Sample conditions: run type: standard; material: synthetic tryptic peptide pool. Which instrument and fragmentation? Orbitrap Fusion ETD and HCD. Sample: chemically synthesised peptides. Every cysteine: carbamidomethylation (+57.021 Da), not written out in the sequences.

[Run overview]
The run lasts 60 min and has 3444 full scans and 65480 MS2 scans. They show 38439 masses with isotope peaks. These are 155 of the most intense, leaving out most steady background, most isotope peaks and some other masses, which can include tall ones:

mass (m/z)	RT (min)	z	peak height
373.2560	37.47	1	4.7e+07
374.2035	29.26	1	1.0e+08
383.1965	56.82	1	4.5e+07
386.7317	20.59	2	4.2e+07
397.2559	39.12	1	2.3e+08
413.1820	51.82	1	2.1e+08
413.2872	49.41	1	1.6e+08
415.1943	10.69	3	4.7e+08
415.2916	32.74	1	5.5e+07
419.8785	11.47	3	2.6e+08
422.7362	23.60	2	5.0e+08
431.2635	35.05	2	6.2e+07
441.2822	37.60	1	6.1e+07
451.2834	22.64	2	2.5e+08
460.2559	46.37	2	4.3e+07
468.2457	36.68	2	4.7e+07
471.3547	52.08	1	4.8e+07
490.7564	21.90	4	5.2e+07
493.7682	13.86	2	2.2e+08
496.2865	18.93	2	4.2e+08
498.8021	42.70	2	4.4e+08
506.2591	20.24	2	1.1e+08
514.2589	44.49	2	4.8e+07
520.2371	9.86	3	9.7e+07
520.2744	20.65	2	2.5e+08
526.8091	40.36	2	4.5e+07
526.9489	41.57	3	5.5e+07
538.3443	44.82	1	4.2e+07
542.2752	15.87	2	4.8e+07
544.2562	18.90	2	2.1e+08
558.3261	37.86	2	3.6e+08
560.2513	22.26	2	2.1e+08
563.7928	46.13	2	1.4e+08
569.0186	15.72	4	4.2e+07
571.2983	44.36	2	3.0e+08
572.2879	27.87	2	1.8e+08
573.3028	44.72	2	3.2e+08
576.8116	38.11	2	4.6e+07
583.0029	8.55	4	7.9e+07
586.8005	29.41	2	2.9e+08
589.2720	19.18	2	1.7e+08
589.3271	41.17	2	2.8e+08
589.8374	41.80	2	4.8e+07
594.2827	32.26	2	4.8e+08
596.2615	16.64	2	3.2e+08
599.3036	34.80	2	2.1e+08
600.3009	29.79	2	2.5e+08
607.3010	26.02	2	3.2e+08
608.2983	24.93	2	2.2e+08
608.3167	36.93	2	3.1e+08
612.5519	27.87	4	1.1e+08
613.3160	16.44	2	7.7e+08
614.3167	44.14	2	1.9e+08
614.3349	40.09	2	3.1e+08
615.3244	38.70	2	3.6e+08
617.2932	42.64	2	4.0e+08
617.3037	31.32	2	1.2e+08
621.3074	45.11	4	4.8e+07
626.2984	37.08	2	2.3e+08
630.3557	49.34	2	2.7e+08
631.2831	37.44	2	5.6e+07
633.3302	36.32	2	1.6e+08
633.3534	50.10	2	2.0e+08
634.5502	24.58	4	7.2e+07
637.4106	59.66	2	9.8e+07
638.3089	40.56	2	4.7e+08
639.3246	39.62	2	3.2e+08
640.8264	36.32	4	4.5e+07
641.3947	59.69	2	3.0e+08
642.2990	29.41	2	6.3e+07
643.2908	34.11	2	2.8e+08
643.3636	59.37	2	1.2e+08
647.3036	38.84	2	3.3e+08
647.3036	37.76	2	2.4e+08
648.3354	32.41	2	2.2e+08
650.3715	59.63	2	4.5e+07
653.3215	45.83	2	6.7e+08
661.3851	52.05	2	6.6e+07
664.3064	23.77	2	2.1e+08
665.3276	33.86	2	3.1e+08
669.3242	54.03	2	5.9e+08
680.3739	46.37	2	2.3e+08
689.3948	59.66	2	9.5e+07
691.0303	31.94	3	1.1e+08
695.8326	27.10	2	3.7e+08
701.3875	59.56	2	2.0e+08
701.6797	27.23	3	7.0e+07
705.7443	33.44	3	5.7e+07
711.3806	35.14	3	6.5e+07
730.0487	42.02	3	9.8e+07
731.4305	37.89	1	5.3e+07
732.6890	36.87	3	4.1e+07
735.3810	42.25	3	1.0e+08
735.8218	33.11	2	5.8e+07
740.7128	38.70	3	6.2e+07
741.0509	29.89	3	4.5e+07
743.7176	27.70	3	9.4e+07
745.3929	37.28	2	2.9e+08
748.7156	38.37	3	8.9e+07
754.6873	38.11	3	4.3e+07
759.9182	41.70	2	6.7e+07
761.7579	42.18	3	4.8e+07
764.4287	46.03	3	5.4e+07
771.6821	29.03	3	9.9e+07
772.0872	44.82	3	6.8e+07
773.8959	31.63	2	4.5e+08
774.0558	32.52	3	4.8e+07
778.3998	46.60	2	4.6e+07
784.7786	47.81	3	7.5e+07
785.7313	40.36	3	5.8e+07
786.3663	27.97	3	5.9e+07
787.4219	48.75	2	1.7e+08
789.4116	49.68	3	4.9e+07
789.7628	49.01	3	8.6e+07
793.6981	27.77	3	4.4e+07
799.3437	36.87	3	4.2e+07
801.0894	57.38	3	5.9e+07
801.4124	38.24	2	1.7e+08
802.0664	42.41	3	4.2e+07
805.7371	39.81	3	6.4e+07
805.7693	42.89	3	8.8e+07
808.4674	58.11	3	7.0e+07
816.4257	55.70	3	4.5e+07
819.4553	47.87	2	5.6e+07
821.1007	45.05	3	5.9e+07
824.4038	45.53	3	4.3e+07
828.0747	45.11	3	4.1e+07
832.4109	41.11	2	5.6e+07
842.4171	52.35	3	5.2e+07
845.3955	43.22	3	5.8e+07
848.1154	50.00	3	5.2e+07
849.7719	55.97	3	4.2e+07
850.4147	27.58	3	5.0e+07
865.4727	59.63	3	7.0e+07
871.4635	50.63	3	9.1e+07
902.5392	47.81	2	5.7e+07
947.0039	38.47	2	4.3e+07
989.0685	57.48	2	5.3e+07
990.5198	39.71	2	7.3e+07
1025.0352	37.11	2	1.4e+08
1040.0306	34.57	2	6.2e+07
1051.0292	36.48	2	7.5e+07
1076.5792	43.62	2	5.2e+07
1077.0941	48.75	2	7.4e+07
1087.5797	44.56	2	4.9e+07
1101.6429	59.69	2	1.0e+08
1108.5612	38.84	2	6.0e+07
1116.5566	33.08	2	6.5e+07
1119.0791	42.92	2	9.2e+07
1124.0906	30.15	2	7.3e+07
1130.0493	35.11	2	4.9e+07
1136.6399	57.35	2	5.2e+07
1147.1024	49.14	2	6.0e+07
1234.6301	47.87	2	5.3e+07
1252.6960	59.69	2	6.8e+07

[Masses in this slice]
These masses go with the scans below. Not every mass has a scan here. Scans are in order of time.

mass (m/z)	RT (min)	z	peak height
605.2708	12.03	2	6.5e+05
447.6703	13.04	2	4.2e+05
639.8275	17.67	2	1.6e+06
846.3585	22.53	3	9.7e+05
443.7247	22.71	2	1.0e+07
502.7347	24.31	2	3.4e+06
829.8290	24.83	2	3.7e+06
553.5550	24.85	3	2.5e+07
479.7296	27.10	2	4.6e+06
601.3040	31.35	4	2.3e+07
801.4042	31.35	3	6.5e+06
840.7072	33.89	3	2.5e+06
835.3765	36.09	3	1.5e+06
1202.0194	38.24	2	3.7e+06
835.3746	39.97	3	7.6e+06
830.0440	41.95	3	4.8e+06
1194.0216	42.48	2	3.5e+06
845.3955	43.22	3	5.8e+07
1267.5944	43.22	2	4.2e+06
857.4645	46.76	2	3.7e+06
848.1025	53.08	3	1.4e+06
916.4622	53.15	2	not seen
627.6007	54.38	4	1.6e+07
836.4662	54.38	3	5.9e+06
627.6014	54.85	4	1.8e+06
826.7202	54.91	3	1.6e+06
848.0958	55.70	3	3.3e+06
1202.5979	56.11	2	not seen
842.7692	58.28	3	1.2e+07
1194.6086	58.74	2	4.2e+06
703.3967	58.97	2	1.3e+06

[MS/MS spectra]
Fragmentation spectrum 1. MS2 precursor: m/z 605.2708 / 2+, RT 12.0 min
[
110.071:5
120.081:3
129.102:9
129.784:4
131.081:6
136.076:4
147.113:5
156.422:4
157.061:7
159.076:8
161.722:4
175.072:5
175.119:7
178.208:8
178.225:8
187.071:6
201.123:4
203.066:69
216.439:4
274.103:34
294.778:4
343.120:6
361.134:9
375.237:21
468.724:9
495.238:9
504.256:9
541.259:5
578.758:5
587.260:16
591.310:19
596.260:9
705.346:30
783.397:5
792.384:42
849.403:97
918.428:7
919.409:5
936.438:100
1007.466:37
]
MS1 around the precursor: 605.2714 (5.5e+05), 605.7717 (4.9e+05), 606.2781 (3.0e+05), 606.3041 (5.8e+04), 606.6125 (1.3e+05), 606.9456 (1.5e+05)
Leading candidate: SDASGSNSESLR
Certainty: 99%
Interpreted peaks:
* 131.081 = int. AS-28
* 159.076 = int. AS
* 175.072 = a2
* 175.119 = y1
* 187.071 = int. DA
* 201.123 = int. SL
* 203.066 = b2
* 274.103 = b3
* 343.120 = b4-18
* 361.134 = b4
* 375.237 = y3
* 468.724 = y9^2
* 495.238 = y10-18^2
* 591.310 = y5
* 596.260 = parent-18^2
* 705.346 = y6
* 792.384 = y7
* 849.403 = y8
* 918.428 = y9-18
* 919.409 = y9-17
* 936.438 = y9
* 1007.466 = y10

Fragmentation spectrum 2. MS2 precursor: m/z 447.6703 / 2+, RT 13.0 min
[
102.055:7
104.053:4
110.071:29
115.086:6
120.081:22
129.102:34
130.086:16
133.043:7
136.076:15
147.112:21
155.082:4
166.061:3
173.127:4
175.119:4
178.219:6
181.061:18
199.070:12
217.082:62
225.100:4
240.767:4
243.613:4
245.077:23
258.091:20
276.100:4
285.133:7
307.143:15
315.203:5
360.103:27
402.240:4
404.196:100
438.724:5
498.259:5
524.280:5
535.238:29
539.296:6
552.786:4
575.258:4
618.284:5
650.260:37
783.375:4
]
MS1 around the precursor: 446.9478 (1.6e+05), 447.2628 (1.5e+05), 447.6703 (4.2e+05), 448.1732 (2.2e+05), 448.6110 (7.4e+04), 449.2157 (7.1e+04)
Leading candidate: DEDMPCK
Certainty: 99%
Interpreted peaks:
* 102.055 = immonium E
* 104.053 = immonium M
* 129.102 = y1-18
* 130.086 = y1-17
* 133.043 = immonium C(cam)
* 147.112 = y1
* 217.082 = a2
* 245.077 = b2
* 258.091 = int. PC
* 307.143 = y2
* 360.103 = b3
* 404.196 = y3
* 535.238 = y4
* 650.260 = y5

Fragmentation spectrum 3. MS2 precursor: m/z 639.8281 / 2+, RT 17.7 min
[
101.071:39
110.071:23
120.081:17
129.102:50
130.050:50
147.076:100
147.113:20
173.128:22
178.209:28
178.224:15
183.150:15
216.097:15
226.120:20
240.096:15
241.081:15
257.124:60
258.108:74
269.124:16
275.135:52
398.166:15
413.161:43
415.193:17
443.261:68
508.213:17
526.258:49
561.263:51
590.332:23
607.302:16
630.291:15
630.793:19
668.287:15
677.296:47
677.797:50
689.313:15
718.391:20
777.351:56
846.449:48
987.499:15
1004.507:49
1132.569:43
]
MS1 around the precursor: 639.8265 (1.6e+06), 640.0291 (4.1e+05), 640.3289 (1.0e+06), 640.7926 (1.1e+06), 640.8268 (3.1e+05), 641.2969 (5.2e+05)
Leading candidate: KNTVFQQGTQQ
Certainty: 99%
Interpreted peaks:
* 101.071 = immonium Q
* 120.081 = immonium F
* 130.050 = y1-17
* 147.076 = y1
* 216.097 = int. NT
* 226.120 = b2-17
* 257.124 = y2-18
* 258.108 = y2-17
* 275.135 = y2
* 415.193 = y4-18
* 443.261 = b4
* 561.263 = y5
* 590.332 = b5
* 689.313 = y6
* 718.391 = b6
* 846.449 = b7
* 987.499 = b9-17
* 1004.507 = b9
* 1132.569 = b10

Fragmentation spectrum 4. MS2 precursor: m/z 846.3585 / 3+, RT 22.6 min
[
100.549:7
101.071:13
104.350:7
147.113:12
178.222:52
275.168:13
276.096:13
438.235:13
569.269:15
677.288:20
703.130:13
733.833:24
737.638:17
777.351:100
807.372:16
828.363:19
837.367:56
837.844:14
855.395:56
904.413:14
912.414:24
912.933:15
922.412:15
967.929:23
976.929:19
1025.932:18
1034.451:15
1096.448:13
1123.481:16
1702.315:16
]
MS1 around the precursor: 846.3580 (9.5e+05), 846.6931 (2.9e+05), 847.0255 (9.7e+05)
Leading candidate: [Gln->pyro-Glu]-QPTCDENGVSLTENSDHTEHQR
Certainty: 99%
Interpreted peaks:
* 101.071 = immonium Q
* 569.269 = y4
* 677.288 = y11^2
* 733.833 = y12^2
* 777.351 = y13^2
* 807.372 = y6
* 855.395 = y15^2
* 904.413 = y7-18
* 912.414 = y16^2
* 922.412 = y7
* 967.929 = y17-18^2
* 976.929 = y17^2
* 1025.932 = y18-17^2
* 1034.451 = y18^2
* 1123.481 = y9

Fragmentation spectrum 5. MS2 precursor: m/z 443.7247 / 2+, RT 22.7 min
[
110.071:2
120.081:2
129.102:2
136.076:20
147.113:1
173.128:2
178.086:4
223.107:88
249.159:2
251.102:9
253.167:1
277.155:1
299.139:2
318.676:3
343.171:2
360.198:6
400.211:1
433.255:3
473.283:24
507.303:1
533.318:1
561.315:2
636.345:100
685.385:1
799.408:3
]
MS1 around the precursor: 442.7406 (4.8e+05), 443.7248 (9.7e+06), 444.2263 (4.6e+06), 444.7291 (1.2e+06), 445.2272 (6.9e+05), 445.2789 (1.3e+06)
Leading candidate: SYYLRGAG
Certainty: 99%
Interpreted peaks:
* 136.076 = immonium Y
* 223.107 = a2
* 249.159 = int. YL-28
* 251.102 = b2
* 277.155 = int. YL
* 318.676 = y6^2
* 343.171 = y4-17
* 360.198 = y4
* 400.211 = y7^2
* 433.255 = int. YLR
* 473.283 = y5
* 636.345 = y6
* 799.408 = y7

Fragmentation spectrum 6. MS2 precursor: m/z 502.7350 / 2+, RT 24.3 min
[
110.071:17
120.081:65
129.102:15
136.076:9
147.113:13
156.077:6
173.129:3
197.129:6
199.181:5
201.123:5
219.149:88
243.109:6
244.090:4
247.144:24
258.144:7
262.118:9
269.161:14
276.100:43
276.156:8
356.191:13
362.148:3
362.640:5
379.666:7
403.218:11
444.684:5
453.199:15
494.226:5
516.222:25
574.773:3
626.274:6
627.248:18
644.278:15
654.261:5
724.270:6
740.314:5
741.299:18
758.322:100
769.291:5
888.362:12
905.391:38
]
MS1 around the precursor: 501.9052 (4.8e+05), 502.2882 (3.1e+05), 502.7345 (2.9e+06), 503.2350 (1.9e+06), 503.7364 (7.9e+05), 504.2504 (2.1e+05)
Leading candidate: VFNQCSHL
Certainty: 99%
Interpreted peaks:
* 110.071 = immonium H
* 120.081 = immonium F
* 219.149 = a2
* 243.109 = int. NQ
* 247.144 = b2
* 262.118 = int. FN
* 269.161 = y2
* 356.191 = y3
* 379.666 = y6^2
* 444.684 = y7-17^2
* 453.199 = y7^2
* 516.222 = y4
* 626.274 = y5-18
* 627.248 = y5-17
* 644.278 = y5
* 740.314 = y6-18
* 741.299 = y6-17
* 758.322 = y6
* 888.362 = y7-17
* 905.391 = y7

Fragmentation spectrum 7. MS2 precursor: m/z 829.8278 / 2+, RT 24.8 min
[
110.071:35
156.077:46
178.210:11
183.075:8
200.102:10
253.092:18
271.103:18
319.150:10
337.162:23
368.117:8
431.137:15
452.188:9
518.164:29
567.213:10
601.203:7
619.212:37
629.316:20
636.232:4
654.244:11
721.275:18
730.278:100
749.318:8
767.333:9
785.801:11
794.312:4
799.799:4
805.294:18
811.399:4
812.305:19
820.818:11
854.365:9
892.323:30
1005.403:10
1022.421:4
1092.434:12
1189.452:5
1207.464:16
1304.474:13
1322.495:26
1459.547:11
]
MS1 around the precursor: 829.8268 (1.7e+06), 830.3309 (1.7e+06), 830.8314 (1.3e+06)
Leading candidate: AQHDDSLSWTSCDH
Certainty: 99%
Interpreted peaks:
* 110.071 = immonium H
* 156.077 = y1
* 183.075 = b2-17
* 200.102 = b2
* 253.092 = y2-18
* 271.103 = y2
* 319.150 = b3-18
* 337.162 = b3
* 368.117 = int. HDD
* 431.137 = y3
* 452.188 = b4
* 518.164 = y4
* 567.213 = b5
* 601.203 = y5-18
* 619.212 = y5
* 636.232 = b6-18
* 654.244 = b6
* 721.275 = y12-18^2
* 730.278 = y12^2
* 749.318 = b7-18
* 767.333 = b7
* 785.801 = y13-17^2
* 794.312 = y13^2
* 805.294 = y6
* 820.818 = parent-18^2
* 854.365 = b8
* 892.323 = y7
* 1005.403 = y8
* 1022.421 = b9-18
* 1092.434 = y9
* 1189.452 = y10-18
* 1207.464 = y10
* 1304.474 = y11-18
* 1322.495 = y11
* 1459.547 = y12

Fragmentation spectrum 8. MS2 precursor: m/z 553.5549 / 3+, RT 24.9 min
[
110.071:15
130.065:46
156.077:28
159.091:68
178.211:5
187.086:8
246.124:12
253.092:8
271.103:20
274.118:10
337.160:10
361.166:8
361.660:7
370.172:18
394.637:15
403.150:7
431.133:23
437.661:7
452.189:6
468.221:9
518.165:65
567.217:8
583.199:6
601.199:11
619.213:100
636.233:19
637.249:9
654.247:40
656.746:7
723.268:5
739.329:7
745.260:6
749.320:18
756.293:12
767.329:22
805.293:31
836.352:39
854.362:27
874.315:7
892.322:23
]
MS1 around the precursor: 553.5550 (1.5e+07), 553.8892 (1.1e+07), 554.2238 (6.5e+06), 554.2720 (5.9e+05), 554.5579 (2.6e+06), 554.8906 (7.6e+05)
Same neutral mass as scan 7, in a different charge state and at about the same time. Recurring here: that scan's b8, y1, y2, y3, y4, y5, y6 and y7.
Leading candidate: AQHDDSLSWTSCDH
Certainty: 99%
Interpreted peaks:
* 110.071 = immonium H
* 156.077 = y1
* 159.091 = immonium W
* 246.124 = int. SW-28
* 253.092 = y2-18
* 271.103 = y2
* 274.118 = int. SW
* 337.160 = b3
* 403.150 = y6^2
* 431.133 = y3
* 437.661 = y7-18^2
* 452.189 = b4
* 518.165 = y4
* 567.217 = b5
* 601.199 = y5-18
* 619.213 = y5
* 636.233 = b6-18
* 654.247 = b6
* 739.329 = a7
* 749.320 = b7-18
* 767.329 = b7
* 805.293 = y6
* 836.352 = b8-18
* 854.362 = b8
* 874.315 = y7-18
* 892.322 = y7

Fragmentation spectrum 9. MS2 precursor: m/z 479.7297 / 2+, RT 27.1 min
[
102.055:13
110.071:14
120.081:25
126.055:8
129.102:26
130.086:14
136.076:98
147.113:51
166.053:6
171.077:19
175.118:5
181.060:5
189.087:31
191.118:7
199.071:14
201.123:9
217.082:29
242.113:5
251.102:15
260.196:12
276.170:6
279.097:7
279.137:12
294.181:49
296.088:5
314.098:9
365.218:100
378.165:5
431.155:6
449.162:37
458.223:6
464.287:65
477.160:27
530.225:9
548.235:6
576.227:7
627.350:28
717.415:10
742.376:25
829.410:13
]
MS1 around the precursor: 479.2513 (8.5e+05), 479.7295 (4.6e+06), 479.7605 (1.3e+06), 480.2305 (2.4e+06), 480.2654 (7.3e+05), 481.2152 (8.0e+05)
Leading candidate: ESDYVAFK
Certainty: 99%
Interpreted peaks:
* 102.055 = a1
* 120.081 = immonium F
* 129.102 = y1-18
* 130.086 = y1-17
* 136.076 = immonium Y
* 147.113 = y1
* 189.087 = a2
* 199.071 = b2-18
* 217.082 = b2
* 251.102 = int. DY-28
* 276.170 = y2-18
* 279.097 = int. DY
* 294.181 = y2
* 314.098 = b3-18
* 365.218 = y3
* 378.165 = int. DYV
* 464.287 = y4
* 477.160 = b4-18
* 576.227 = b5-18
* 627.350 = y5
* 742.376 = y6
* 829.410 = y7

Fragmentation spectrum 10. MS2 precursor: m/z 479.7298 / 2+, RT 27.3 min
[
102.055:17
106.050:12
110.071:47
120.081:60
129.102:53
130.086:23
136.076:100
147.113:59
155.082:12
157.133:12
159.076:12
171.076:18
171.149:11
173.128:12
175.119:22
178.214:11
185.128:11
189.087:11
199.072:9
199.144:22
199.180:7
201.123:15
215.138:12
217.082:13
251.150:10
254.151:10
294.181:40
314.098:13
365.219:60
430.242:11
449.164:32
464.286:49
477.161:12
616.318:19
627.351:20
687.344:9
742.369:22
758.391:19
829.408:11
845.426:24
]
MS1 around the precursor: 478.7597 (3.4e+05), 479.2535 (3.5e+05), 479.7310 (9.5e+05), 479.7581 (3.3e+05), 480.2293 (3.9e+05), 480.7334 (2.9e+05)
The same precursor as scan 9 and at about the same time. Shared peaks include that scan's b2, y1, y2, y3, y4, y5, y6 and y7.
Leading candidate: ESDYVAFK
Certainty: 99%
Interpreted peaks:
* 102.055 = a1
* 120.081 = immonium F
* 129.102 = y1-18
* 130.086 = y1-17
* 136.076 = immonium Y
* 147.113 = y1
* 189.087 = a2
* 199.072 = b2-18
* 217.082 = b2
* 294.181 = y2
* 314.098 = b3-18
* 365.219 = y3
* 464.286 = y4
* 477.161 = b4-18
* 627.351 = y5
* 742.369 = y6
* 829.408 = y7

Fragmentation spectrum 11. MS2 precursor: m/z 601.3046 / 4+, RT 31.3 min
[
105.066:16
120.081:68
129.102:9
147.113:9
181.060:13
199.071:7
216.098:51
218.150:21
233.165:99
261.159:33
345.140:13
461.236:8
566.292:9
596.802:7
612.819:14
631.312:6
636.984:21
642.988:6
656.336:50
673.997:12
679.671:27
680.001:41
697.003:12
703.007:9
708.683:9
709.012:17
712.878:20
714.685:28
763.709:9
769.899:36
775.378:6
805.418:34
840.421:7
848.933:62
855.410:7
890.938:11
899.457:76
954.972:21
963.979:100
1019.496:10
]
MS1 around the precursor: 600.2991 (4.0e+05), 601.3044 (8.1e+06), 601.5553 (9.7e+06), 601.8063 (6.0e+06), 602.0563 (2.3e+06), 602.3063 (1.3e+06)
Leading candidate: LFSQETSANISHERDLINEAK
Certainty: 99%
Interpreted peaks:
* 120.081 = immonium F
* 129.102 = y1-18
* 147.113 = y1
* 216.098 = int. SQ
* 218.150 = y2
* 233.165 = a2
* 261.159 = b2
* 345.140 = int. SQE
* 461.236 = y4
* 566.292 = y15^3
* 596.802 = parent-18^4
* 612.819 = y10^2
* 642.988 = y17^3
* 656.336 = y11^2
* 712.878 = y12^2
* 714.685 = y19^3
* 763.709 = y20^3
* 769.899 = y13^2
* 805.418 = y14^2
* 840.421 = y15-17^2
* 848.933 = y15^2
* 890.938 = y16-17^2
* 899.457 = y16^2
* 954.972 = y17-18^2
* 963.979 = y17^2
* 1019.496 = b18-18^2

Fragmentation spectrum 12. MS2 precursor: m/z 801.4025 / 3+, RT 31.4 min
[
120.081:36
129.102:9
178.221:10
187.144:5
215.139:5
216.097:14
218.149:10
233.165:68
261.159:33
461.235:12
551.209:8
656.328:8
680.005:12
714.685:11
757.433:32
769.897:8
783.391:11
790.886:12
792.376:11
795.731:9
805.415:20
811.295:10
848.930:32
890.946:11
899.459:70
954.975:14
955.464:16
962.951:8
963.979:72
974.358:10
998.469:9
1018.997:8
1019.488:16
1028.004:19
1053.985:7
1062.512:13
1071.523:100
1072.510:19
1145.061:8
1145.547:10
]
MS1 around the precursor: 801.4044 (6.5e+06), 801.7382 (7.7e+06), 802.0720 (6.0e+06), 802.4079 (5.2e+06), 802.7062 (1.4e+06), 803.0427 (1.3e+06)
Same neutral mass as scan 11, at another charge and at about the same time. Recurring here: scan 11's y4, y11^2, y13^2, y14^2, y15^2, y16^2, y17^2 and y19^3.
Leading candidate: LFSQETSANISHERDLINEAK
Certainty: 99%
Interpreted peaks:
* 120.081 = immonium F
* 129.102 = y1-18
* 216.097 = int. SQ
* 218.149 = y2
* 233.165 = a2
* 261.159 = b2
* 461.235 = y4
* 656.328 = y11^2
* 714.685 = y19^3
* 769.897 = y13^2
* 792.376 = b14-17^2
* 795.731 = parent-17^3
* 805.415 = y14^2
* 848.930 = y15^2
* 890.946 = y16-17^2
* 899.459 = y16^2
* 954.975 = y17-18^2
* 955.464 = y17-17^2
* 963.979 = y17^2
* 1018.997 = y18-18^2
* 1019.488 = b18-18^2
* 1028.004 = y18^2
* 1062.512 = y19-18^2
* 1071.523 = y19^2
* 1145.061 = y20^2
* 1145.547 = y20^2 M+1

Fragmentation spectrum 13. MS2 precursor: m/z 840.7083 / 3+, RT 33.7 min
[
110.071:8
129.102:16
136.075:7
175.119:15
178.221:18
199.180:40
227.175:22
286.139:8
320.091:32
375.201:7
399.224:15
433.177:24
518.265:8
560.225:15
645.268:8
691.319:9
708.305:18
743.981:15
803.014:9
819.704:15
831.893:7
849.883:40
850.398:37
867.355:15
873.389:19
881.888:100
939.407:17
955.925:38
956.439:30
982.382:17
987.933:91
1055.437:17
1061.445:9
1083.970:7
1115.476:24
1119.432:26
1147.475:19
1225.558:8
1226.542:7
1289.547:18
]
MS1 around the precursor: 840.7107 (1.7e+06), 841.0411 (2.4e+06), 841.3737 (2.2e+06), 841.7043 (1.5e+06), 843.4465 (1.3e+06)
Leading candidate: ILGDM[Oxidation]PDPTQFGIHDDTM[Oxidation]EAER
Certainty: 99%
Interpreted peaks:
* 110.071 = immonium H
* 175.119 = y1
* 199.180 = a2
* 227.175 = b2
* 286.139 = int. LGD
* 320.091 = int. GDM[Oxidation]
* 375.201 = y3
* 399.224 = b4
* 433.177 = int. LGDM[Oxidation]
* 560.225 = y9^2
* 645.268 = y11^2
* 803.014 = y21^3
* 849.883 = y15-64^2
* 850.398 = y15-64^2 M+1
* 867.355 = y7
* 873.389 = y15-17^2
* 881.888 = y15^2
* 939.407 = y16^2
* 955.925 = y17-64^2
* 956.439 = b9
* 982.382 = y8
* 987.933 = y17^2
* 1055.437 = y9-64
* 1061.445 = y18^2
* 1115.476 = y20-64^2
* 1119.432 = y9
* 1147.475 = y20^2
* 1225.558 = y11-64
* 1226.542 = y11-64 M+1
* 1289.547 = y11

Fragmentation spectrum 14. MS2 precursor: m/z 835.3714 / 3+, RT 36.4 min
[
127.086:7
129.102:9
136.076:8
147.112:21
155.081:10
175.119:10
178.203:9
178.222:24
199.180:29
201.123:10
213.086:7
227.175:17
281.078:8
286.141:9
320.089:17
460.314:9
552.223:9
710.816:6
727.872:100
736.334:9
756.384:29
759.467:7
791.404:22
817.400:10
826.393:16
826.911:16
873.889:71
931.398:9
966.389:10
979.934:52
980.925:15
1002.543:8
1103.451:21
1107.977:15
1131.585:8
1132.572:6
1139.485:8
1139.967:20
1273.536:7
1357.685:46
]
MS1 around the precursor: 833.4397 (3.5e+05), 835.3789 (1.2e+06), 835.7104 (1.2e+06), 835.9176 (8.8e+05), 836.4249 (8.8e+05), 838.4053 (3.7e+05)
Against scan 13, this peptide measures about 16.01 Da lighter. The peaks in common include scan 13's b2 and y1. Shifted by that mass, divided by the ion's charge: that scan's y8 to 966.389, y9^2 to 552.223, y11 to 1273.536, y15^2 to 873.889, y16^2 to 931.398.
Leading candidate: ILGDM[Oxidation]PDPTQFGIHDDTMEAER
Certainty: 90%
Interpreted peaks:
* 175.119 = y1
* 199.180 = a2
* 227.175 = b2
* 286.141 = int. LGD
* 320.089 = int. GDM[Oxidation]
* 552.223 = y9^2
* 710.816 = y12^2
* 736.334 = y6
* 791.404 = b8-64
* 873.889 = y15^2
* 931.398 = y16^2
* 966.389 = y8
* 979.934 = y17^2
* 1103.451 = y9
* 1139.485 = y20^2
* 1273.536 = y11

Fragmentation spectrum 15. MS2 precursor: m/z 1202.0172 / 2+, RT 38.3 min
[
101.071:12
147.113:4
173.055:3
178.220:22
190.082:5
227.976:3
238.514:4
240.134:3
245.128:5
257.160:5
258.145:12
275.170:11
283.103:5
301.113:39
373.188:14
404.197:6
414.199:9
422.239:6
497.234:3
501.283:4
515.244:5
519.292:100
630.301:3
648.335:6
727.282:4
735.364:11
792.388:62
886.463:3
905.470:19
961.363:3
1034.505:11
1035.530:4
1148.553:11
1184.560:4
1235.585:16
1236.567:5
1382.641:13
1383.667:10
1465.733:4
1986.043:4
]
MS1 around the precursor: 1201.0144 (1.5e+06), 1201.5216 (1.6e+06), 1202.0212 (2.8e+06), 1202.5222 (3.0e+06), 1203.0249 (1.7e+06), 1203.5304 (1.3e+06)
Leading candidate: DGQLTDDEM[Oxidation]FSNEIGSEPFQK
Certainty: 99%
Interpreted peaks:
* 101.071 = immonium Q
* 147.113 = y1
* 173.055 = b2
* 245.128 = int. PF
* 257.160 = y2-18
* 258.145 = y2-17
* 275.170 = y2
* 283.103 = b3-18
* 301.113 = b3
* 373.188 = int. PFQ
* 414.199 = b4
* 422.239 = y3
* 497.234 = b5-18
* 501.283 = y4-18
* 515.244 = b5
* 519.292 = y4
* 648.335 = y5
* 727.282 = b7-18
* 735.364 = y6
* 792.388 = y7
* 905.470 = y8
* 1034.505 = y9
* 1148.553 = y10
* 1235.585 = y11
* 1382.641 = y12
* 1383.667 = y12 M+1

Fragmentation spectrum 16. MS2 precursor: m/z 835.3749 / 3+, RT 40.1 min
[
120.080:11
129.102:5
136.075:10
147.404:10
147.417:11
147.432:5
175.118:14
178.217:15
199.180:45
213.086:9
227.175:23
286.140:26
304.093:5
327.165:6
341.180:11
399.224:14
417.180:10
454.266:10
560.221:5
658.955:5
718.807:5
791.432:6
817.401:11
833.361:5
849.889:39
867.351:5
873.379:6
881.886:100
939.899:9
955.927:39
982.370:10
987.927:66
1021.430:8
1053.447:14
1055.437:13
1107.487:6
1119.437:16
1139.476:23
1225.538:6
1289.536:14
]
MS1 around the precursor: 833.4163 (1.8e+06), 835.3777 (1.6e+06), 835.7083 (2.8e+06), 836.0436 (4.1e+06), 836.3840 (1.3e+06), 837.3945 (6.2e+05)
The same precursor as scan 14, but 4 min later. A modification may sit on another residue here, which would move the fragments between the two sites. The peaks in common include scan 14's b2, y1 and y20^2.
Leading candidate: ILGDMPDPTQFGIHDDTM[Oxidation]EAER
Certainty: 99%
Interpreted peaks:
* 120.080 = immonium F
* 175.118 = y1
* 199.180 = a2
* 213.086 = int. PD
* 227.175 = b2
* 286.140 = int. LGD
* 304.093 = int. GDM
* 327.165 = int. PTQ
* 399.224 = b4
* 417.180 = int. LGDM
* 560.221 = y9^2
* 718.807 = y12^2
* 833.361 = y14^2
* 849.889 = y15-64^2
* 867.351 = y7
* 873.379 = y15-17^2
* 881.886 = y15^2
* 955.927 = y17-64^2
* 982.370 = y8
* 987.927 = y17^2
* 1053.447 = y18^2
* 1055.437 = y9-64
* 1107.487 = y20-64^2
* 1119.437 = y9
* 1139.476 = y20^2
* 1225.538 = y11-64
* 1289.536 = y11

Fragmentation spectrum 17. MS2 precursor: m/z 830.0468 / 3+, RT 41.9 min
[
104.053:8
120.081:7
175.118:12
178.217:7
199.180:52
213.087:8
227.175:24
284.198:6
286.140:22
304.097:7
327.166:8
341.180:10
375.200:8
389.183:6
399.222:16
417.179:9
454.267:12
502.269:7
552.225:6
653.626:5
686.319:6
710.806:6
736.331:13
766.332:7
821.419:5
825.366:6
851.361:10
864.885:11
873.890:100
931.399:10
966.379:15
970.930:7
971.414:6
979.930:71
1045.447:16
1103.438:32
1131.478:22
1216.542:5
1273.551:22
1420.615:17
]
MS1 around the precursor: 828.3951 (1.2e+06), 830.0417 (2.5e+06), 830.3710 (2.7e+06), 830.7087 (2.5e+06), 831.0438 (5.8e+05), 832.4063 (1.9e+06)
Compared with scan 14, the neutral mass is about 15.97 Da lighter. The peaks in common include scan 14's y8, y9, y9^2, y11, y12^2, y15^2, y16^2 and y17^2. Shifted by that mass, divided by the ion's charge: that scan's y20^2 to 1131.478.
Leading candidate: ILGDMPDPTQFGIHDDTMEAER
Certainty: 99%
Interpreted peaks:
* 104.053 = immonium M
* 120.081 = immonium F
* 175.118 = y1
* 199.180 = a2
* 213.087 = int. PD
* 227.175 = b2
* 284.198 = b3
* 286.140 = int. LGD
* 304.097 = int. GDM
* 327.166 = int. PTQ
* 375.200 = y3
* 399.222 = b4
* 417.179 = y7-18^2
* 552.225 = y9^2
* 686.319 = int. PDPTQF
* 710.806 = y12^2
* 736.331 = y6
* 766.332 = y13-17^2
* 825.366 = y14^2
* 851.361 = y7
* 864.885 = y15-18^2
* 873.890 = y15^2
* 931.399 = y16^2
* 966.379 = y8
* 970.930 = y17-18^2
* 971.414 = y17-17^2
* 979.930 = y17^2
* 1045.447 = y18^2
* 1103.438 = y9
* 1131.478 = y20^2
* 1216.542 = y10
* 1273.551 = y11
* 1420.615 = y12

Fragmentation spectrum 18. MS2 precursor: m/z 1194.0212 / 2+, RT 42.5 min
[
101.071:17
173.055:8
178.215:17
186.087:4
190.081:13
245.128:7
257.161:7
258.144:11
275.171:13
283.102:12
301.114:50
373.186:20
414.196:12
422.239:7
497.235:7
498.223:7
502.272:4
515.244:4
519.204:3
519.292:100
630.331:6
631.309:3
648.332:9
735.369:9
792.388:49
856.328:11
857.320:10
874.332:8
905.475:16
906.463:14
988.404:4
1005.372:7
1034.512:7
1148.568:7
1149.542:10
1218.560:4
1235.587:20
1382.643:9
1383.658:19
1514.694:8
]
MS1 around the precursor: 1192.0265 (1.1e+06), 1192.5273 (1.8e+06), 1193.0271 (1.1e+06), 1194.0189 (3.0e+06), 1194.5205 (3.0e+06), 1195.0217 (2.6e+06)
Relative to scan 15, this peptide measures about 15.99 Da lighter. Recurring here: that scan's y4, y5, y6, y7, y8, y9, y11 and y12.
Leading candidate: DGQLTDDEMFSNEIGSEPFQK
Certainty: 99%
Interpreted peaks:
* 101.071 = immonium Q
* 173.055 = b2
* 186.087 = int. GQ
* 245.128 = int. PF
* 257.161 = y2-18
* 258.144 = y2-17
* 275.171 = y2
* 283.102 = b3-18
* 301.114 = b3
* 373.186 = int. PFQ
* 414.196 = b4
* 422.239 = y3
* 497.235 = b5-18
* 498.223 = b5-17
* 515.244 = b5
* 519.292 = y4
* 631.309 = y5-17
* 648.332 = y5
* 735.369 = y6
* 792.388 = y7
* 856.328 = b8-18
* 857.320 = b8-17
* 874.332 = b8
* 905.475 = y8
* 906.463 = y8 M+1
* 1005.372 = b9
* 1034.512 = y9
* 1218.560 = y11-17
* 1235.587 = y11
* 1382.643 = y12

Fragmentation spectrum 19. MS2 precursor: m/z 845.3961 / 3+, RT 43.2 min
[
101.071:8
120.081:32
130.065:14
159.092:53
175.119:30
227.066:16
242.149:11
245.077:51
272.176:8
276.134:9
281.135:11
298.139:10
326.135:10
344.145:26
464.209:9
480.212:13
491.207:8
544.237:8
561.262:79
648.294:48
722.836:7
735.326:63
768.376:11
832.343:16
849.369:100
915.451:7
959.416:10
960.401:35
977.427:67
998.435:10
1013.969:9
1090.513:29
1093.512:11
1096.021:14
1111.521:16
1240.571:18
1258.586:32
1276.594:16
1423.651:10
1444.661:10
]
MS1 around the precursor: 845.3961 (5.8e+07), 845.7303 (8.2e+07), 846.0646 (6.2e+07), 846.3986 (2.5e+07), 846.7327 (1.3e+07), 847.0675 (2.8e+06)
Leading candidate: EDVFQQNHLFWLQNSSPSSDR
Certainty: 99%
Interpreted peaks:
* 101.071 = immonium Q
* 120.081 = immonium F
* 159.092 = immonium W
* 175.119 = y1
* 227.066 = b2-18
* 242.149 = int. LQ
* 245.077 = b2
* 276.134 = int. FQ
* 281.135 = y5^2
* 326.135 = b3-18
* 344.145 = b3
* 464.209 = y4
* 480.212 = y9-18^2
* 544.237 = y5-17
* 561.262 = y5
* 648.294 = y6
* 722.836 = b11^2
* 735.326 = y7
* 832.343 = y8-17
* 849.369 = y8
* 959.416 = y9-18
* 960.401 = y9-17
* 977.427 = y9
* 998.435 = b8
* 1013.969 = y17-17^2
* 1090.513 = y10
* 1093.512 = b9-18
* 1096.021 = y18^2
* 1111.521 = b9
* 1240.571 = b10-18
* 1258.586 = b10
* 1276.594 = y11
* 1423.651 = y12
* 1444.661 = b11

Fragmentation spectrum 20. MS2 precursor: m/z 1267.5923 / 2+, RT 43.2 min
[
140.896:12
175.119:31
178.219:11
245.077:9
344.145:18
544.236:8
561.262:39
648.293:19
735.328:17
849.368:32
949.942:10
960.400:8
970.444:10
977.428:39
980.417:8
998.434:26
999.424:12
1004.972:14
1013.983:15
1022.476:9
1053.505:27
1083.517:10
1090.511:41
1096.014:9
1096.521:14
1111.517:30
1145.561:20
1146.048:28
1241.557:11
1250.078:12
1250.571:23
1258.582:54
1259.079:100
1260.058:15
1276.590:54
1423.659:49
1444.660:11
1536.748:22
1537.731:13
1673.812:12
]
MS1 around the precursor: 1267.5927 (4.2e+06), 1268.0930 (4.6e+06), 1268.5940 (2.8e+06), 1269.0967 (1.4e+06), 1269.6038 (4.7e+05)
Same neutral mass as scan 19, in a different charge state and at about the same time. The peaks in common include scan 19's y6, y7, y8, y9, y10, y11, y12 and y18^2.
Leading candidate: EDVFQQNHLFWLQNSSPSSDR
Certainty: 99%
Interpreted peaks:
* 175.119 = y1
* 245.077 = b2
* 344.145 = b3
* 544.236 = y5-17
* 561.262 = y5
* 648.293 = y6
* 735.328 = y7
* 849.368 = y8
* 949.942 = y16-17^2
* 960.400 = y9-17
* 970.444 = a8
* 977.428 = y9
* 980.417 = b8-18
* 998.434 = b8
* 999.424 = b8 M+1
* 1022.476 = y17^2
* 1083.517 = a9
* 1090.511 = y10
* 1096.014 = y18^2
* 1096.521 = y18^2 M+1
* 1111.517 = b9
* 1145.561 = y19^2
* 1146.048 = y19^2 M+1
* 1241.557 = b10-17
* 1258.582 = b10
* 1259.079 = parent-17^2
* 1276.590 = y11
* 1423.659 = y12
* 1444.660 = b11
* 1536.748 = y13
* 1537.731 = y13 M+1
* 1673.812 = y14

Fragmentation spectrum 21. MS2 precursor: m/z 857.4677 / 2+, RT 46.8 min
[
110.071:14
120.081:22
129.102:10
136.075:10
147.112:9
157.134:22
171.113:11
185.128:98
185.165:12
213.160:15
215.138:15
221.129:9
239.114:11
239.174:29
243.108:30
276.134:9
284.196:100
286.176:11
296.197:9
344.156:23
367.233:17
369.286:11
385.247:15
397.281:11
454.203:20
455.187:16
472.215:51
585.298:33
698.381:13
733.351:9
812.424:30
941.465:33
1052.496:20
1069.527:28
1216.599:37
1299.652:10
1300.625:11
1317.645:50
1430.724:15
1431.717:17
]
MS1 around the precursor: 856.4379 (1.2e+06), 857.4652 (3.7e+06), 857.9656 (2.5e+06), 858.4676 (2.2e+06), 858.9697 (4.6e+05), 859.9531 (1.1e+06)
Leading candidate: LAVLTFQENLIQTHS
Certainty: 90%
Interpreted peaks:
* 110.071 = immonium H
* 120.081 = immonium F
* 157.134 = a2
* 171.113 = int. AV
* 185.128 = b2
* 185.165 = int. VL-28
* 213.160 = int. VL
* 215.138 = int. LT
* 239.114 = int. TH
* 243.108 = y2
* 276.134 = int. FQ
* 284.196 = b3
* 344.156 = y3
* 369.286 = a4
* 385.247 = int. AVLT
* 397.281 = b4
* 454.203 = y4-18
* 455.187 = y4-17
* 472.215 = y4
* 585.298 = y5
* 698.381 = y6
* 812.424 = y7
* 941.465 = y8
* 1052.496 = y9-17
* 1069.527 = y9
* 1216.599 = y10
* 1300.625 = y11-17
* 1317.645 = y11
* 1430.724 = y12
* 1431.717 = y12 M+1

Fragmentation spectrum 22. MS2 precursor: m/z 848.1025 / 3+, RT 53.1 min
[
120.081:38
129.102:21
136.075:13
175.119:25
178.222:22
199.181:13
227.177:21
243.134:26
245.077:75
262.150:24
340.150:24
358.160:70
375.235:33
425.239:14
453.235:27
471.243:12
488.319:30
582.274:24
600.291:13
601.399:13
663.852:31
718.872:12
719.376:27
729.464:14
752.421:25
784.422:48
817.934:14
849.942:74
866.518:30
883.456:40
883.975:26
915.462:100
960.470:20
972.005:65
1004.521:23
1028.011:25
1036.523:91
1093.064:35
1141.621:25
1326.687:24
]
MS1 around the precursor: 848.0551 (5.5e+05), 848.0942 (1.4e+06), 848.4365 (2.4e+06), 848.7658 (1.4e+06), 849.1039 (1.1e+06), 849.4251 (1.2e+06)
Leading candidate: EDLLELMMLQNAQM[Oxidation]HQLLLSR
Certainty: 99%
Interpreted peaks:
* 175.119 = y1
* 199.181 = int. LL-28
* 227.177 = int. LL
* 243.134 = int. LE
* 245.077 = b2
* 262.150 = y2
* 340.150 = b3-18
* 358.160 = b3
* 375.235 = y3
* 453.235 = b4-18
* 471.243 = b4
* 488.319 = y4
* 582.274 = b5-18
* 600.291 = b5
* 601.399 = y5
* 663.852 = y11^2
* 718.872 = y12-18^2
* 719.376 = y12-17^2
* 729.464 = y6
* 752.421 = y13-64^2
* 784.422 = y13^2
* 817.934 = y14-64^2
* 849.942 = y14^2
* 866.518 = y7
* 883.456 = y15-64^2
* 915.462 = y15^2
* 972.005 = y16^2
* 1004.521 = y17-64^2
* 1036.523 = y17^2
* 1093.064 = y18^2
* 1141.621 = y9
* 1326.687 = y11

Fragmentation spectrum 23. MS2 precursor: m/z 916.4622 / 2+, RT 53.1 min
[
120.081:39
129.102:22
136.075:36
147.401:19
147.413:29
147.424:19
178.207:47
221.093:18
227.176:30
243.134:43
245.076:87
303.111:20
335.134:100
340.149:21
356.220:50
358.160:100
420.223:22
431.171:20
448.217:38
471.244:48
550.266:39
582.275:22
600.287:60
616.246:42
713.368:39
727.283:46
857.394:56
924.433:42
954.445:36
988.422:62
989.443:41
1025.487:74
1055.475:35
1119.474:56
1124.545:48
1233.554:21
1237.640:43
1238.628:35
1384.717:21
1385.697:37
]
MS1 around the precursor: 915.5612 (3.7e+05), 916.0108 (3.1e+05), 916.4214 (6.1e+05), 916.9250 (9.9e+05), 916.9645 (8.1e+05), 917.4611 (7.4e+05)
Leading candidate: GYNLFLVAAHEFGHSLG
Certainty: 90%
Interpreted peaks:
* 120.081 = immonium F
* 136.075 = immonium Y
* 221.093 = b2
* 335.134 = b3
* 420.223 = a4
* 448.217 = b4
* 954.445 = y9
* 1025.487 = y10
* 1124.545 = y11
* 1237.640 = y12
* 1238.628 = y12 M+1
* 1384.717 = y13

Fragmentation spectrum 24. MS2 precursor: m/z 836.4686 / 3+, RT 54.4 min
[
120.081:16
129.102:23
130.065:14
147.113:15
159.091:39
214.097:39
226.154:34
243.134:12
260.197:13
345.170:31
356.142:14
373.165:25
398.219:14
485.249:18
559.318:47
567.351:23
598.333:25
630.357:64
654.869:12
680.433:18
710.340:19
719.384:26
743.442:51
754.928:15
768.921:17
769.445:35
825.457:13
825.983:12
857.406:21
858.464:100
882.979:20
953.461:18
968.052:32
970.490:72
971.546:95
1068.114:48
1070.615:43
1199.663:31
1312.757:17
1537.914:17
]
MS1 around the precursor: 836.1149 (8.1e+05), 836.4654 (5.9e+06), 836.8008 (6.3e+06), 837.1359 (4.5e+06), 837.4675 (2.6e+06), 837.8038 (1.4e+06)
Leading candidate: WWSLHFLPKLEVLDLAGNQLK
Certainty: 99%
Interpreted peaks:
* 120.081 = immonium F
* 129.102 = y1-18
* 147.113 = y1
* 159.091 = immonium W
* 226.154 = int. PK
* 243.134 = y4-17^2
* 260.197 = y2
* 345.170 = a2
* 373.165 = b2
* 398.219 = int. LHF
* 485.249 = int. SLHF
* 559.318 = y5
* 567.351 = int. PKLEV
* 598.333 = b9^2
* 630.357 = y6
* 654.869 = b10^2
* 680.433 = int. PKLEVL
* 710.340 = b5
* 719.384 = b11^2
* 743.442 = y7
* 768.921 = b12^2
* 769.445 = y14^2
* 825.457 = b13^2
* 825.983 = y15^2
* 857.406 = b6
* 858.464 = y8
* 882.979 = b14^2
* 968.052 = y17^2
* 970.490 = b7
* 971.546 = y9
* 1068.114 = y19^2
* 1070.615 = y10
* 1199.663 = y11
* 1312.757 = y12
* 1537.914 = y14

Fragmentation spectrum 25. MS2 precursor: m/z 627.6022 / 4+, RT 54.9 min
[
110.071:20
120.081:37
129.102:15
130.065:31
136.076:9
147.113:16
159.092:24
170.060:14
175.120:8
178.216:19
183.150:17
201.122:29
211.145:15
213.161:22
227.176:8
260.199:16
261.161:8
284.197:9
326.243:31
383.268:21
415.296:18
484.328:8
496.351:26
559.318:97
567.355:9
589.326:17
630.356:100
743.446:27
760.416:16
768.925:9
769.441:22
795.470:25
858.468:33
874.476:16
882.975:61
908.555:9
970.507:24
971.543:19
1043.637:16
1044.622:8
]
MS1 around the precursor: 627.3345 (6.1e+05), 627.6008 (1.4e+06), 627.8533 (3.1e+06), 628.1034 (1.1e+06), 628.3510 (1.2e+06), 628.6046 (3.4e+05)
Same neutral mass as scan 24, at another charge and at about the same time. Recurring here: scan 24's y1, y2, y5, y6, y7, y8, y9 and y14^2.
Leading candidate: WWSLHFLPKLEVLDLAGNQLK
Certainty: 90%
Interpreted peaks:
* 110.071 = immonium H
* 120.081 = immonium F
* 129.102 = y1-18
* 147.113 = y1
* 159.092 = immonium W
* 183.150 = int. LP-28
* 201.122 = int. SL
* 211.145 = int. LP
* 213.161 = int. VL
* 260.199 = y2
* 261.161 = int. FL
* 559.318 = y5
* 567.355 = int. PKLEV
* 589.326 = b9-18^2
* 630.356 = y6
* 743.446 = y7
* 760.416 = b12-17^2
* 768.925 = b12^2
* 769.441 = y14^2
* 858.468 = y8
* 874.476 = b14-17^2
* 882.975 = b14^2
* 970.507 = b7
* 971.543 = y9

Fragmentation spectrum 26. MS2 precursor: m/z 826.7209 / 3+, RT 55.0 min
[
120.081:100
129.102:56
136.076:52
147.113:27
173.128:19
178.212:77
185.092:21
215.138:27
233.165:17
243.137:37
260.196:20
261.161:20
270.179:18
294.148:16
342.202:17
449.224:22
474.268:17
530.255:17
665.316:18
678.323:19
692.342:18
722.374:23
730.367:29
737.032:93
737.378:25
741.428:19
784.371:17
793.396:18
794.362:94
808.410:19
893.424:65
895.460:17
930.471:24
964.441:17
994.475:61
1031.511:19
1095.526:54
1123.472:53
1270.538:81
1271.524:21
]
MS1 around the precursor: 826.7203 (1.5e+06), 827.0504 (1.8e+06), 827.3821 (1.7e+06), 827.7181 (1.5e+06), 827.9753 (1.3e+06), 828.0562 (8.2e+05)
Leading candidate: GSTSYHDFLDFLTTVEEELM[Oxidation]K
Certainty: 90%
Interpreted peaks:
* 120.081 = immonium F
* 129.102 = y1-18
* 136.076 = immonium Y
* 147.113 = y1
* 215.138 = int. LT
* 233.165 = int. FL-28
* 243.137 = int. EL
* 261.161 = int. FL
* 294.148 = y2
* 665.316 = y5
* 730.367 = y6-64
* 794.362 = y6
* 893.424 = y7
* 930.471 = y8-64
* 994.475 = y8
* 1031.511 = y9-64
* 1095.526 = y9
* 1123.472 = b10
* 1270.538 = b11
* 1271.524 = b11 M+1

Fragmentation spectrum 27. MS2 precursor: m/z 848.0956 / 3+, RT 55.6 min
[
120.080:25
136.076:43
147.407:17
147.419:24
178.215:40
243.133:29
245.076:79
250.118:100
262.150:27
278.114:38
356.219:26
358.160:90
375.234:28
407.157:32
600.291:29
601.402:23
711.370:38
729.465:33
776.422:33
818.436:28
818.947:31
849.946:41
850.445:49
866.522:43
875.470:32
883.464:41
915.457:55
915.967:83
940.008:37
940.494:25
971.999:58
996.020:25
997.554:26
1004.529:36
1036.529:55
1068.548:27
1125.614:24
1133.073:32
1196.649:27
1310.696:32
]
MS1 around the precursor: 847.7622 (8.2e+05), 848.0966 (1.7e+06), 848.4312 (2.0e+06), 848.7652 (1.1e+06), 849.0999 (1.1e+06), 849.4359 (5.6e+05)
Same precursor as scan 22, but 3 min later. A modification may sit on another residue here, which would move the fragments between the two sites. Shared peaks include scan 22's y3, y5, y6, y7, y14^2, y15^2, y16^2 and y17^2.
Leading candidate: EDLLELMM[Oxidation]LQNAQMHQLLLSR
Certainty: 80%
Other possibilities: EDLLELM[Oxidation]MLQNAQMHQLLLSR (5%)
Interpreted peaks under the best match:
* 243.133 = int. LE
* 245.076 = b2
* 262.150 = y2
* 356.219 = int. LLE
* 358.160 = b3
* 375.234 = y3
* 600.291 = b5
* 601.402 = y5
* 711.370 = y12-17^2
* 729.465 = y6
* 776.422 = y13^2
* 849.946 = y14^2
* 850.445 = y14^2 M+1
* 866.522 = y7
* 883.464 = y15-64^2
* 915.457 = y15^2
* 915.967 = y15^2 M+1
* 940.008 = y16-64^2
* 940.494 = y16-64^2 M+1
* 971.999 = y16^2
* 997.554 = y8
* 1004.529 = y17-64^2
* 1036.529 = y17^2
* 1125.614 = y9
* 1196.649 = y10
* 1310.696 = y11

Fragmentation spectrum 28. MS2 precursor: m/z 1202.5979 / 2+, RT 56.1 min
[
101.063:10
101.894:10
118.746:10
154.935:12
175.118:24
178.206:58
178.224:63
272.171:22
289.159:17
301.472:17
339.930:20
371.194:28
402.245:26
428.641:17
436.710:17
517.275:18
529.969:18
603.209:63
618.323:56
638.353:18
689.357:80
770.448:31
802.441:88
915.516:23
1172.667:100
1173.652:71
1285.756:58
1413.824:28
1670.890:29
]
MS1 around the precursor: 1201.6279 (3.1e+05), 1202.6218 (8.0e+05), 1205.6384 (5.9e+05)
Leading candidate: EM[Oxidation]TQDIEQQLGSLILATDINR
Certainty: 90%
Interpreted peaks:
* 175.118 = y1
* 289.159 = y2
* 371.194 = int. IEQ
* 402.245 = y3
* 517.275 = y4
* 603.209 = b5-18
* 618.323 = y5
* 689.357 = y6
* 802.441 = y7
* 915.516 = y8
* 1172.667 = y11
* 1173.652 = y11 M+1
* 1285.756 = y12
* 1413.824 = y13
* 1670.890 = y15

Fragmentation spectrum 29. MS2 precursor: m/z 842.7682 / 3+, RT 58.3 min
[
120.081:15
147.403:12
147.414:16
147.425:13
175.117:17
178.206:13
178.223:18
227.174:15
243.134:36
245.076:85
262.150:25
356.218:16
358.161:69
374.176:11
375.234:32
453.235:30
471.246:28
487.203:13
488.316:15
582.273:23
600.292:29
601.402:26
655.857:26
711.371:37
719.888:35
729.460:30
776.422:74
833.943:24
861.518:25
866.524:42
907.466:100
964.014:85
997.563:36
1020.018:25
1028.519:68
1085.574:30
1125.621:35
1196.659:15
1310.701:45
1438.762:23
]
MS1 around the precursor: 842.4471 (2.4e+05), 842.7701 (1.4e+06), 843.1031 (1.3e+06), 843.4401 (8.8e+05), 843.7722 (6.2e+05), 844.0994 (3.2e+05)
Relative to scan 22, this peptide measures about 16.00 Da lighter. Shared peaks include that scan's b5, y1, y2, y3, y4, y5, y6 and y7. Shifted by that mass, divided by the ion's charge: that scan's y9 to 1125.621, y11 to 1310.701, y11^2 to 655.857, y13^2 to 776.422, y15^2 to 907.466.
Leading candidate: EDLLELMMLQNAQMHQLLLSR
Certainty: 99%
Interpreted peaks:
* 175.117 = y1
* 227.174 = int. LL
* 243.134 = int. LE
* 245.076 = b2
* 262.150 = y2
* 356.218 = int. LLE
* 358.161 = b3
* 374.176 = int. ELM
* 375.234 = y3
* 453.235 = b4-18
* 471.246 = b4
* 488.316 = y4
* 582.273 = b5-18
* 600.292 = b5
* 601.402 = y5
* 655.857 = y11^2
* 711.371 = y12-17^2
* 719.888 = y12^2
* 729.460 = y6
* 776.422 = y13^2
* 866.524 = y7
* 907.466 = y15^2
* 964.014 = y16^2
* 997.563 = y8
* 1028.519 = y17^2
* 1125.621 = y9
* 1196.659 = y10
* 1310.701 = y11
* 1438.762 = y12

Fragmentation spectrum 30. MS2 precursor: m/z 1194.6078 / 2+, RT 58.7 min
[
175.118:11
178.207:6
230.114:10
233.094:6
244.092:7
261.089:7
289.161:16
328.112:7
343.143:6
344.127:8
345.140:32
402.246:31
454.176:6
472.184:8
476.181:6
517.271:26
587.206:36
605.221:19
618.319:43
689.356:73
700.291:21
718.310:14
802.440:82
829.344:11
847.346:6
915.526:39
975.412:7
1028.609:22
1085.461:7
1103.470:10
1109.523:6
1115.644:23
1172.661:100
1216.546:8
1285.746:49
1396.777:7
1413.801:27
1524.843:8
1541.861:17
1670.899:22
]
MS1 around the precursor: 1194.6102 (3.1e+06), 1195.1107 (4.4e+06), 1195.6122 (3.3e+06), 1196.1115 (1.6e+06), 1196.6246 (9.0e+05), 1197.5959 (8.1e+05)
Relative to scan 28, the neutral mass is about 15.98 Da lighter. Recurring here: scan 28's y5, y6, y7, y8, y11, y12, y13 and y15.
Leading candidate: EMTQDIEQQLGSLILATDINR
Certainty: 99%
Interpreted peaks:
* 175.118 = y1
* 230.114 = int. TQ
* 233.094 = a2
* 244.092 = int. QD
* 261.089 = b2
* 289.161 = y2
* 344.127 = b3-18
* 345.140 = int. TQD
* 402.246 = y3
* 472.184 = b4-18
* 476.181 = int. MTQD
* 517.271 = y4
* 587.206 = b5-18
* 605.221 = b5
* 618.319 = y5
* 689.356 = y6
* 700.291 = b6-18
* 718.310 = b6
* 802.440 = y7
* 829.344 = b7-18
* 847.346 = b7
* 915.526 = y8
* 975.412 = b8
* 1028.609 = y9
* 1085.461 = b9-18
* 1103.470 = b9
* 1115.644 = y10
* 1172.661 = y11
* 1216.546 = b10
* 1285.746 = y12
* 1396.777 = y13-17
* 1413.801 = y13
* 1524.843 = y14-17
* 1541.861 = y14
* 1670.899 = y15

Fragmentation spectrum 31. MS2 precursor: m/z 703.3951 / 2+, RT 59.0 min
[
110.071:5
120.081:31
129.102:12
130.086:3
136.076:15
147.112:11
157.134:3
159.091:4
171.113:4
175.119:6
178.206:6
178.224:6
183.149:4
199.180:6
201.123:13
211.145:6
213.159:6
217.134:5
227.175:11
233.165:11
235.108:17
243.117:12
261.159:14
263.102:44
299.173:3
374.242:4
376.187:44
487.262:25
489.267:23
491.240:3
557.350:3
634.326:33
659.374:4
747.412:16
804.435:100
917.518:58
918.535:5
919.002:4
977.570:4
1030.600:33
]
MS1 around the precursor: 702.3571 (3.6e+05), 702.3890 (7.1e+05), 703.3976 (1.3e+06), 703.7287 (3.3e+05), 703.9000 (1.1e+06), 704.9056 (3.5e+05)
Leading candidate: DFILLGLFPQSR
Certainty: 99%
Interpreted peaks:
* 120.081 = immonium F
* 171.113 = int. LG
* 175.119 = y1
* 199.180 = int. IL-28
* 227.175 = int. IL
* 233.165 = int. FI-28
* 235.108 = a2
* 261.159 = int. FI
* 263.102 = b2
* 374.242 = int. FIL
* 376.187 = b3
* 487.262 = y4
* 489.267 = b4
* 634.326 = y5
* 659.374 = b6
* 747.412 = y6
* 804.435 = y7
* 917.518 = y8
* 918.535 = y8 M+1
* 1030.600 = y9

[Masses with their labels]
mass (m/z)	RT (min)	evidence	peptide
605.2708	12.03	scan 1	SDASGSNSESLR
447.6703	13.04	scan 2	DEDMPCK
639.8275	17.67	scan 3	KNTVFQQGTQQ
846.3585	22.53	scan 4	[Gln->pyro-Glu]-QPTCDENGVSLTENSDHTEHQR
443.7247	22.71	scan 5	SYYLRGAG
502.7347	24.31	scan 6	VFNQCSHL
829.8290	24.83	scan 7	AQHDDSLSWTSCDH
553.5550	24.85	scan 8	AQHDDSLSWTSCDH
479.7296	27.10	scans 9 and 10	ESDYVAFK
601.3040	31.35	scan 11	LFSQETSANISHERDLINEAK
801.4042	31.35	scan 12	LFSQETSANISHERDLINEAK
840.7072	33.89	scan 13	ILGDM[Oxidation]PDPTQFGIHDDTM[Oxidation]EAER
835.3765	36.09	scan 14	ILGDM[Oxidation]PDPTQFGIHDDTMEAER
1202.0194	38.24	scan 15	DGQLTDDEM[Oxidation]FSNEIGSEPFQK
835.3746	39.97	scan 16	ILGDMPDPTQFGIHDDTM[Oxidation]EAER
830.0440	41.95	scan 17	ILGDMPDPTQFGIHDDTMEAER
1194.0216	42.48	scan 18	DGQLTDDEMFSNEIGSEPFQK
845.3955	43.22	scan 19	EDVFQQNHLFWLQNSSPSSDR
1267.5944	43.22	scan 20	EDVFQQNHLFWLQNSSPSSDR
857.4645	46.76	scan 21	LAVLTFQENLIQTHS
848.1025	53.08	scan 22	EDLLELMMLQNAQM[Oxidation]HQLLLSR
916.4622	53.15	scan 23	GYNLFLVAAHEFGHSLG
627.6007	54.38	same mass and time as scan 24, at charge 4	WWSLHFLPKLEVLDLAGNQLK
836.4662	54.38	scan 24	WWSLHFLPKLEVLDLAGNQLK
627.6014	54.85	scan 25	WWSLHFLPKLEVLDLAGNQLK
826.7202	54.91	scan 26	GSTSYHDFLDFLTTVEEELM[Oxidation]K
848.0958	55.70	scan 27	EDLLELMM[Oxidation]LQNAQMHQLLLSR (site uncertain)
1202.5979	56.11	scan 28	EM[Oxidation]TQDIEQQLGSLILATDINR
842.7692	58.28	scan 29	EDLLELMMLQNAQMHQLLLSR
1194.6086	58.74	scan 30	EMTQDIEQQLGSLILATDINR
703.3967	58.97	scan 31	DFILLGLFPQSR